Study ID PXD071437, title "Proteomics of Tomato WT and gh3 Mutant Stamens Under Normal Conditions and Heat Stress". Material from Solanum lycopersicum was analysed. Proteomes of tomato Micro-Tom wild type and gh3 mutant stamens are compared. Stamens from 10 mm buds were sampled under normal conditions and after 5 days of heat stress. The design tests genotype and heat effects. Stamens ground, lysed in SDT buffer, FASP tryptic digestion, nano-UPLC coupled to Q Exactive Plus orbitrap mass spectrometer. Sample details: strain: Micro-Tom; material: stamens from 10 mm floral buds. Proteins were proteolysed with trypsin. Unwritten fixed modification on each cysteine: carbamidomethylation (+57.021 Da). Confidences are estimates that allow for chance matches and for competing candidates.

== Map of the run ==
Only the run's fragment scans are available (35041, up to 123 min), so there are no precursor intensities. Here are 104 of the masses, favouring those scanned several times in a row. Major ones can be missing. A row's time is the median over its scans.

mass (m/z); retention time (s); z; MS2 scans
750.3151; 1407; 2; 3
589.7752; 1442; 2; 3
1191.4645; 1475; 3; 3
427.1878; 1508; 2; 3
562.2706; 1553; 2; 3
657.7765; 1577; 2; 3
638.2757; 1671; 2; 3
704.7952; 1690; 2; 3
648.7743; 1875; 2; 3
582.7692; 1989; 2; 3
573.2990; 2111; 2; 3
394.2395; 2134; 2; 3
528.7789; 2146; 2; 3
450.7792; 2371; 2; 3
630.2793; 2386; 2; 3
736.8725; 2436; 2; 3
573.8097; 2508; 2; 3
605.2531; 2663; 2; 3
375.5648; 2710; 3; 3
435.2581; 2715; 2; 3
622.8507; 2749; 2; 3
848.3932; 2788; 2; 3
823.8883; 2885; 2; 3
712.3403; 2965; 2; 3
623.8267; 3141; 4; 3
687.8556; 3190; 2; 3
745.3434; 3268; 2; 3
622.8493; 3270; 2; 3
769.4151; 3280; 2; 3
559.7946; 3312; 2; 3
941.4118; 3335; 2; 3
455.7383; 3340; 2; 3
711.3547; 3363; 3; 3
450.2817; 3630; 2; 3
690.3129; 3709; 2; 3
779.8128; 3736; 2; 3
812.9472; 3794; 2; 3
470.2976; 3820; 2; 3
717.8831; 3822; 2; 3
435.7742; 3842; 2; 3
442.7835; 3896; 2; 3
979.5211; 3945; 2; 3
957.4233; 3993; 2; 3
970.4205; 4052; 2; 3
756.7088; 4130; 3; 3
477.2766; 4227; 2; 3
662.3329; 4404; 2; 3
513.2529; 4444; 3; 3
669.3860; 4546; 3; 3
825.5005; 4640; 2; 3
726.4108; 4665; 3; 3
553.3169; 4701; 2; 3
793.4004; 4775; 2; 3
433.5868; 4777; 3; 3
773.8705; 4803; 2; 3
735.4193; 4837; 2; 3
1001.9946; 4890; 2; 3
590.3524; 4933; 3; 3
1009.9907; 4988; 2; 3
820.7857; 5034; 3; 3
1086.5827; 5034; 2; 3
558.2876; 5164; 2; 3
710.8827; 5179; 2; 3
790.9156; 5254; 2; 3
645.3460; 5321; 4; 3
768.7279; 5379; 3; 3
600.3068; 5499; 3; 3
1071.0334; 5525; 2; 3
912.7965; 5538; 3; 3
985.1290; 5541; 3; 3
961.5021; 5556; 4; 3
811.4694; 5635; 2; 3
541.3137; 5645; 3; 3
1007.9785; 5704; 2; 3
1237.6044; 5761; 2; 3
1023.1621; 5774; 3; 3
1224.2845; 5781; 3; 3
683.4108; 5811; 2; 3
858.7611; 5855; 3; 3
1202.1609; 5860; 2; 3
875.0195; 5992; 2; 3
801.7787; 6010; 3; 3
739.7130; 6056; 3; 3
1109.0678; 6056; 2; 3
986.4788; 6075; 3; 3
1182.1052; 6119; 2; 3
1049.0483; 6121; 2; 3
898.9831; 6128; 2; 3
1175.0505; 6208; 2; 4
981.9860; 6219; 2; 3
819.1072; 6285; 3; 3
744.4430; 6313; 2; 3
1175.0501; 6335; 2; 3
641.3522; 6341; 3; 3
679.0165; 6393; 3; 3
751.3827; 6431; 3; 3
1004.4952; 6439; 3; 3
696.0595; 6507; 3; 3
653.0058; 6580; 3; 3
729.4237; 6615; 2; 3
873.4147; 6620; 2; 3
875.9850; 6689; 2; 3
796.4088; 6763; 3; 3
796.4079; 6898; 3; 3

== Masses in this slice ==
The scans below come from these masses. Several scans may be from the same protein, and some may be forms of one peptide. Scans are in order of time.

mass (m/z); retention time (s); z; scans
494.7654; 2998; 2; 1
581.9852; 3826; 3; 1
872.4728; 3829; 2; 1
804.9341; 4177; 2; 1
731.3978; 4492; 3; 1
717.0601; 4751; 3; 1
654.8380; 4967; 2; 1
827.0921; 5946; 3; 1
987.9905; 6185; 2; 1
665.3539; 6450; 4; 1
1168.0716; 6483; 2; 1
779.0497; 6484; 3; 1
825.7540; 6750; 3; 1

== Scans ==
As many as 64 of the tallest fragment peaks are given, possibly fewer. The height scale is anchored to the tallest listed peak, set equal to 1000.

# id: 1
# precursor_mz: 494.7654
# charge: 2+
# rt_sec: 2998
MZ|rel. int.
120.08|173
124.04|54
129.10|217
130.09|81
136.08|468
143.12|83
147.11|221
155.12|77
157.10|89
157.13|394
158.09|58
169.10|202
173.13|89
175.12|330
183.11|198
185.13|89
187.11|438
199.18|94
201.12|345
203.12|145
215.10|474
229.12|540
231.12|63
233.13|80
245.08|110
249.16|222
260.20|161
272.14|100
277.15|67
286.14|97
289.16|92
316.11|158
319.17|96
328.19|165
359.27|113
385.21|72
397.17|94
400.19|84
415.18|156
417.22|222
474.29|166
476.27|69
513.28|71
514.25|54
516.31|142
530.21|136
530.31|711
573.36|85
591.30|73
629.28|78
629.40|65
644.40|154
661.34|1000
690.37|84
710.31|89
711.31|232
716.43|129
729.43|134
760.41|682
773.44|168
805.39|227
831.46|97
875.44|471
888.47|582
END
Fragment ions:
175.12 y1 +R
289.16 y2 +N
417.22 y3 +Q
530.31 y4 +L
661.34 y5 +M
760.41 y6 +V
875.44 y7 +D
229.12 b2 +LD
328.19 b3 +V
158.09 y1-NH3
272.14 y2-NH3
400.19 y3-NH3
513.28 y4-NH3
201.12 a2
Sequence: LDVMLQNR
ID confidence: near certain, 99%
Competing matches: none close
From: adenylate kinase (A0A3Q7FPB3)

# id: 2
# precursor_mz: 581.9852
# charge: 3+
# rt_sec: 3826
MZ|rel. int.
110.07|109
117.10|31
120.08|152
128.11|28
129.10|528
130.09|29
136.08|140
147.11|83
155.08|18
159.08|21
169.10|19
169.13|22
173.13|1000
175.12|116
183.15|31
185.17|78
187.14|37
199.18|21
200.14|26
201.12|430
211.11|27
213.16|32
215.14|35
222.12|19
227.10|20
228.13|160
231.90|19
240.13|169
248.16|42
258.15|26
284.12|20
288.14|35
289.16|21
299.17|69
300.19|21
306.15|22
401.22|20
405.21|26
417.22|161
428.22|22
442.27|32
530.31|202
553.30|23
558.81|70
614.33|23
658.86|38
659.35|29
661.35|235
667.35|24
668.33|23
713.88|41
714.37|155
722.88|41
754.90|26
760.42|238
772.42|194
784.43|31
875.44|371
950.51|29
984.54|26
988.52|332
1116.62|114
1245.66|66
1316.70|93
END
Relative to scan 1, the neutral mass is about 755.42 Da heavier. The peaks in common include that scan's y1, y2, y3, y4, y5, y6 and y7. Moved by the same mass: that scan's b2 to 984.54 (b9 here).
Fragment ions:
175.12 y1 +R
289.16 y2 +N
417.22 y3 +Q
530.31 y4 +L
661.35 y5 +M
760.42 y6 +V
875.44 y7 +D
988.52 y8 +L
1116.62 y9 +K
558.81 y9²⁺
1245.66 y10 +E
1316.70 y11 +A
658.86 y11²⁺
722.88 y12²⁺ +Q
772.42 y13²⁺ +V
201.12 b2 +TV
300.19 b3 +V
984.54 b9
614.33 y10-H2O²⁺
713.88 y12-H2O²⁺
714.37 y12-NH3²⁺
173.13 a2
200.14 int. VQ-CO
228.13 int. VQ
240.13 int. EK-H2O
258.15 int. EK
299.17 int. VQA
428.22 int. VQAE
442.27 int. AEKL
Sequence: TVVQAEKLDVMLQNR
ID confidence: near certain, 99%
Competing matches: none close
From: adenylate kinase (A0A3Q7FPB3)

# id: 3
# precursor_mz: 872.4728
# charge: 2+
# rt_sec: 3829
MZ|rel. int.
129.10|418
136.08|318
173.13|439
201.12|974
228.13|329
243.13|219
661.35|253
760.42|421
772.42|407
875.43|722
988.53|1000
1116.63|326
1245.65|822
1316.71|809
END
Same neutral mass as scan 2, in a different charge state and at about the same time. Recurring here: scan 2's y5, y6, y7, y8, y9, y10, y11 and y13²⁺.
Fragment ions:
661.35 y5
760.42 y6 +V
875.43 y7 +D
988.53 y8 +L
1116.63 y9 +K
1245.65 y10 +E
1316.71 y11 +A
772.42 y13²⁺ +VQ
201.12 b2 +TV
173.13 a2
228.13 int. VQ
Sequence: TVVQAEKLDVMLQNR
ID confidence: near certain, 99%
Competing matches: none close
From: adenylate kinase (A0A3Q7FPB3)

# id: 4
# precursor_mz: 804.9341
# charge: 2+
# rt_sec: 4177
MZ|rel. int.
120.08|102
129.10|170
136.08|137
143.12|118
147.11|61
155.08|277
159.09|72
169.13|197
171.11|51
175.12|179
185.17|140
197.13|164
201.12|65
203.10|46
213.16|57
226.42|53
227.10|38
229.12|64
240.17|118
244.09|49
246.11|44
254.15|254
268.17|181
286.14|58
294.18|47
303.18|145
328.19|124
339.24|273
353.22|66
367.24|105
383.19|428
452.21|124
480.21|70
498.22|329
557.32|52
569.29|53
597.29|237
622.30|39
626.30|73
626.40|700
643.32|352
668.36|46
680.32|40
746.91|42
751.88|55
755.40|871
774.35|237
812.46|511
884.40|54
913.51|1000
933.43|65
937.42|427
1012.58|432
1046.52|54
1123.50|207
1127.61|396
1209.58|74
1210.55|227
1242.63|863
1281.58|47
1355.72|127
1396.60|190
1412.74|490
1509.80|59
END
Fragment ions:
175.12 y1 +R
303.18 y2 +Q
626.40 y5 +PLI
812.46 y7 +GE
913.51 y8 +T
1012.58 y9 +V
1127.61 y10 +D
1242.63 y11 +D
1355.72 y12 +I
1412.74 y13 +G
1509.80 y14 +P
755.40 y14²⁺
197.13 b2 +VP
254.15 b3 +G
367.24 b4 +I
597.29 b6 +DD
169.13 a2
339.24 a4
569.29 a6
143.12 int. GI-CO
155.08 int. PG
171.11 int. GI
201.12 int. VT
227.10 int. EP
229.12 int. ID
268.17 int. PGI
286.14 int. GID
383.19 int. PGID
498.22 int. PGIDD
Sequence: VPGIDDVTGEPLIQR
ID confidence: near certain, 99%
Competing matches: none close
From: adenylate kinase (A0A3Q7FPB3)

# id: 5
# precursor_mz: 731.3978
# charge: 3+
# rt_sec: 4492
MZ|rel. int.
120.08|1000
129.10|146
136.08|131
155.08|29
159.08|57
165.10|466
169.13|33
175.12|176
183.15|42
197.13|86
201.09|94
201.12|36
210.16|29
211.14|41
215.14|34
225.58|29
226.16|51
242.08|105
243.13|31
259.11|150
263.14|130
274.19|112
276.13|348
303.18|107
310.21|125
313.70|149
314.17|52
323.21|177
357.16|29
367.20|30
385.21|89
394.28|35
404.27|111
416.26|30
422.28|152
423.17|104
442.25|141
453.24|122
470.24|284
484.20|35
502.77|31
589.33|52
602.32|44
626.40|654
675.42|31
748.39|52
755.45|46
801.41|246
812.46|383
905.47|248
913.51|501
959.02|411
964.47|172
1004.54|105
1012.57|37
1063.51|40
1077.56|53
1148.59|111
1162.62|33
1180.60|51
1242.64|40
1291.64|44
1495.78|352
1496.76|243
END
Fragment ions:
175.12 y1 +R
303.18 y2 +Q
416.26 y3 +I
626.40 y5 +PL
313.70 y5²⁺
755.45 y6 +E
812.46 y7 +G
913.51 y8 +T
1012.57 y9 +V
1242.64 y11 +DD
1495.78 y14 +PGV
748.39 y14²⁺
959.02 y18²⁺
276.13 b2 +FQ
470.24 b4 +PP
1180.60 b11
259.11 b2-NH3
442.25 a4
155.08 int. PG
159.08 int. TG
169.13 int. VP-CO
183.15 int. PL-CO
197.13 int. VP
201.12 int. VT
211.14 int. PL
226.16 int. PK
323.21 int. PPK
422.28 int. PPKV
484.20 int. PGVDD
120.08 immonium F
Sequence: FQPPKVPGVDDVTGEPLIQR
ID confidence: near certain, 99%
Competing matches: none close
From: a variant or close relative of adenylate kinase (A0A3Q7FPB3)

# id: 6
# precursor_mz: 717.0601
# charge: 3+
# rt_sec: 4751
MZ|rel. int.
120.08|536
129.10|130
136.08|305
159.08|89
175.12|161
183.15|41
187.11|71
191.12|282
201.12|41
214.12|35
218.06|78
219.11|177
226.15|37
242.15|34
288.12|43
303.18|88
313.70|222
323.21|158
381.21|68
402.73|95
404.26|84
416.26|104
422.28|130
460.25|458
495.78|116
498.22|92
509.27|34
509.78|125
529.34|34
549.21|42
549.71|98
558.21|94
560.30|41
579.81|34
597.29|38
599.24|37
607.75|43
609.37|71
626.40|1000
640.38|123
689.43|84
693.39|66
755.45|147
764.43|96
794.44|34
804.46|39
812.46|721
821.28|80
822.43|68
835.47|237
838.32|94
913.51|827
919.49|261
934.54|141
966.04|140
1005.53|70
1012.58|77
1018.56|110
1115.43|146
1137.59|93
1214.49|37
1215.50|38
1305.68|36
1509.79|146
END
Against scan 4, this peptide measures about 540.30 Da heavier. Shared peaks include that scan's y1, y2, y5, y7, y8, y9 and y14. Shifted by that mass: that scan's b6 to 1137.59 (b11 here).
Fragment ions:
175.12 y1 +R
303.18 y2 +Q
416.26 y3 +I
529.34 y4 +L
626.40 y5 +P
313.70 y5²⁺
755.45 y6 +E
812.46 y7 +G
913.51 y8 +T
1012.58 y9 +V
1509.79 y14
966.04 y18²⁺
219.11 b2 +FA
640.38 b6
1137.59 b11
609.37 y5-NH3
1005.53 b10-NH3
560.30 b11-H2O²⁺
191.12 a2
159.08 int. TG
201.12 int. VT
226.15 int. PK
242.15 int. IQ
288.12 int. TGE
323.21 int. PPK
422.28 int. PPKV
498.22 int. PGIDD
597.29 int. PGIDDV
120.08 immonium F
Sequence: FAPPKVPGIDDVTGEPLIQR
ID confidence: near certain, 99%
Competing matches: none close
From: adenylate kinase (A0A3Q7FPB3)

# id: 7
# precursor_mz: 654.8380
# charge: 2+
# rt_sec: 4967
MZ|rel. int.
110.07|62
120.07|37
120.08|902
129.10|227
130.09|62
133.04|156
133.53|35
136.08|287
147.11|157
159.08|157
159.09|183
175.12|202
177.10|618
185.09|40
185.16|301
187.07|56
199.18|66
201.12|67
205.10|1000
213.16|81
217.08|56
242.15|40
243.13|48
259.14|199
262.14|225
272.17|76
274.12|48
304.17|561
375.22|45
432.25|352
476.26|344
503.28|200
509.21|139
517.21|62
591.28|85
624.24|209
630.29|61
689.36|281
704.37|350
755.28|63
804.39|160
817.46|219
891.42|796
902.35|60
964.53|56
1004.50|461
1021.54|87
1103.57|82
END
Fragment ions:
175.12 y1 +R
272.17 y2 +P
476.26 y4 +GF
591.28 y5 +D
704.37 y6 +L
817.46 y7 +I
964.53 y8 +F
1021.54 y9 +G
187.07 b2 +GE
159.08 a2
120.08 immonium F
Sequence: GETGFILDGFPR
ID confidence: very likely, 90%
Competing matches: none close
From: a variant or close relative of adenylate kinase (A0A3Q7FPB3)

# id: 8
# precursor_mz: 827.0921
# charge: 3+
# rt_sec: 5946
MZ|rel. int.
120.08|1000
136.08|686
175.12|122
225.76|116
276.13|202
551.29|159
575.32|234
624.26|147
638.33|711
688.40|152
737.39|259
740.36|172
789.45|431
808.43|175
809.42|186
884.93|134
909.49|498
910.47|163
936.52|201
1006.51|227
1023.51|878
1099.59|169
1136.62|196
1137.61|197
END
Fragment ions:
175.12 y1 +R
551.29 y4 +TFQ
638.33 y5 +S
737.39 y6 +V
808.43 y7 +A
909.49 y8 +T
1023.51 y9 +N
740.36 b7
624.26 b6-NH3
276.13 int. FQ
120.08 immonium F
Sequence: QDPTQAVASGIFQINTAVSTFQR
ID confidence: very likely, 90%
Competing matches: none close
From: t-SNARE coiled-coil homology domain-containing protein (LOC101259184, A0A3Q7HR57)

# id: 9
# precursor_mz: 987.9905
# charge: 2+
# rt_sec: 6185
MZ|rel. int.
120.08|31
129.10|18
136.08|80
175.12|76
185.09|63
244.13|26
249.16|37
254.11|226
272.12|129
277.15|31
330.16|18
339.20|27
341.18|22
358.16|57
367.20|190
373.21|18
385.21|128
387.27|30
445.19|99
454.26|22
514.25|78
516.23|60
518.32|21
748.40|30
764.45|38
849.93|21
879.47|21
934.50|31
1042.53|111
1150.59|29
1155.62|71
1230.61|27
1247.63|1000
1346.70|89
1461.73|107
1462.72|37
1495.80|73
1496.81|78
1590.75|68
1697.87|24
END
Fragment ions:
175.12 y1 +R
387.27 y3 +VL
934.50 y8
1150.59 y10 +SE
1247.63 y11 +P
1346.70 y12 +V
1461.73 y13 +D
185.09 b2 +(+42.01)-AA
272.12 b3 +S
385.21 b4 +L
514.25 b5 +E
1230.61 y11-NH3
254.11 b3-H2O
367.20 b4-H2O
244.13 a3
358.16 int. LED
445.19 int. SLED
Sequence: (+42.01)-AASLEDVPSESLMSEVLR
ID confidence: near certain, 99%
Competing matches: none close
From: a variant or close relative of adenylate kinase (A0A3Q7FPB3)

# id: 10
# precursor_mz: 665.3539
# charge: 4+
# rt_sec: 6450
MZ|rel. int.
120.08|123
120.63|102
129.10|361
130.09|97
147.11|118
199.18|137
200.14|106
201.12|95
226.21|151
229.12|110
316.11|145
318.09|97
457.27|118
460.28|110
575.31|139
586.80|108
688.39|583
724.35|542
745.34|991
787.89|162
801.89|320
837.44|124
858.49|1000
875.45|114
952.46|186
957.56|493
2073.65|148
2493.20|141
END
Fragment ions:
147.11 y1 +K
460.28 y4 +EAL
575.31 y5 +D
688.39 y6 +I
858.49 y8 +GI
957.56 y9 +V
200.14 b2 +AK
586.80 b11²⁺
745.34 b14²⁺ +SDD
801.89 b15²⁺ +L
129.10 y1-H2O
130.09 y1-NH3
201.12 int. DL-CO
229.12 int. DL
316.11 int. DEA
Sequence: AKEAMDKGELVSDDLVVGIIDEALK
ID confidence: very likely, 90%
Competing matches: none close
From: adenylate kinase (A0A3Q7FPB3)

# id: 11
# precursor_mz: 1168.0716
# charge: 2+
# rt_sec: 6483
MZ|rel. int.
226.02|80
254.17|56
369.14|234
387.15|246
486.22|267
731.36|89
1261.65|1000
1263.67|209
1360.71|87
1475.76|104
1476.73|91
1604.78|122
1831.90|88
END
Fragment ions:
1261.65 y11
1360.71 y12 +V
1475.76 y13 +D
1604.78 y14 +E
1831.90 y16 +NL
731.36 b7
387.15 b4-H2O
486.22 b5-H2O
Sequence: (+42.01)-STSSVNLEDVPSESLMSELLR
ID confidence: very likely, 90%
Competing matches: none close
From: adenylate kinase (A0A3Q7FPB3)

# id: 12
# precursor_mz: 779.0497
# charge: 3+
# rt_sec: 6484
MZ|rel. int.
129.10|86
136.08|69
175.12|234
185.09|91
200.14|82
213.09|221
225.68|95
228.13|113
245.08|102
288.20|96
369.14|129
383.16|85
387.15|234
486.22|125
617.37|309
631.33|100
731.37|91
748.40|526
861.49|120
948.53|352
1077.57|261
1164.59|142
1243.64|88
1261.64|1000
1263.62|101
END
Fragment ions:
175.12 y1 +R
288.20 y2 +L
617.37 y5 +SEL
748.40 y6 +M
861.49 y7 +L
948.53 y8 +S
1077.57 y9 +E
1164.59 y10 +S
1261.64 y11 +P
631.33 y11²⁺
731.37 b7
1243.64 y11-H2O
213.09 b2-H2O
387.15 b4-H2O
486.22 b5-H2O
185.09 int. PS
200.14 int. NL-CO
228.13 int. NL
245.08 int. ED
Sequence: (+42.01)-STSSVNLEDVPSESLMSELLR
ID confidence: near certain, 99%
Competing matches: none close
From: adenylate kinase (A0A3Q7FPB3)

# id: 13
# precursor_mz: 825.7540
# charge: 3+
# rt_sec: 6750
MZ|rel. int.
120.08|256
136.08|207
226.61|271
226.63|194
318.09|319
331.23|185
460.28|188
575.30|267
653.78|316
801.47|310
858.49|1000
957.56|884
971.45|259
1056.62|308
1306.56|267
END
Relative to scan 10, this peptide measures about 183.15 Da lighter. Recurring here: that scan's y4, y5, y8 and y9. Moved by the same mass, divided by the ion's charge: scan 10's b14²⁺ to 653.78 (b12²⁺ here).
Fragment ions:
331.23 y3 +ALK
460.28 y4 +E
575.30 y5 +D
801.47 y7 +II
858.49 y8 +G
957.56 y9 +V
1056.62 y10 +V
1306.56 b12
653.78 b12²⁺
971.45 b9-H2O
318.09 int. SDD
Sequence: EAM(+15.99)DKGELVSDDLVVGIIDEALK
ID confidence: very likely, 90%
Competing matches: none close
From: adenylate kinase (A0A3Q7FPB3)

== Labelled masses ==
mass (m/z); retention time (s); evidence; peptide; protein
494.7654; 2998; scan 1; LDVMLQNR; adenylate kinase (A0A3Q7FPB3)
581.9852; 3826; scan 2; TVVQAEKLDVMLQNR; adenylate kinase (A0A3Q7FPB3)
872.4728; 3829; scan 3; TVVQAEKLDVMLQNR; adenylate kinase (A0A3Q7FPB3)
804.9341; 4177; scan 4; VPGIDDVTGEPLIQR; adenylate kinase (A0A3Q7FPB3)
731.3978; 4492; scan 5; FQPPKVPGVDDVTGEPLIQR; a variant or close relative of adenylate kinase (A0A3Q7FPB3)
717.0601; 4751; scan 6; FAPPKVPGIDDVTGEPLIQR; adenylate kinase (A0A3Q7FPB3)
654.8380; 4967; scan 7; GETGFILDGFPR; a variant or close relative of adenylate kinase (A0A3Q7FPB3)
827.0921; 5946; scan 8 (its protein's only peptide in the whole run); QDPTQAVASGIFQINTAVSTFQR; t-SNARE coiled-coil homology domain-containing protein (A0A3Q7HR57) (rests on one peptide)
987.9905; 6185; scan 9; (+42.01)-AASLEDVPSESLMSEVLR; a variant or close relative of adenylate kinase (A0A3Q7FPB3)
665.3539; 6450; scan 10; AKEAMDKGELVSDDLVVGIIDEALK; adenylate kinase (A0A3Q7FPB3)
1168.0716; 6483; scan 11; (+42.01)-STSSVNLEDVPSESLMSELLR; adenylate kinase (A0A3Q7FPB3)
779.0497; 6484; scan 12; (+42.01)-STSSVNLEDVPSESLMSELLR; adenylate kinase (A0A3Q7FPB3)
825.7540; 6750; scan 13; EAM(+15.99)DKGELVSDDLVVGIIDEALK; adenylate kinase (A0A3Q7FPB3)

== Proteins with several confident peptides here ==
- Scans 1, 2, 3, 4, 5, 6, 7, 9, 10, 11, 12 and 13: 10 peptides of adenylate kinase (A0A3Q7FPB3) or of its close relatives.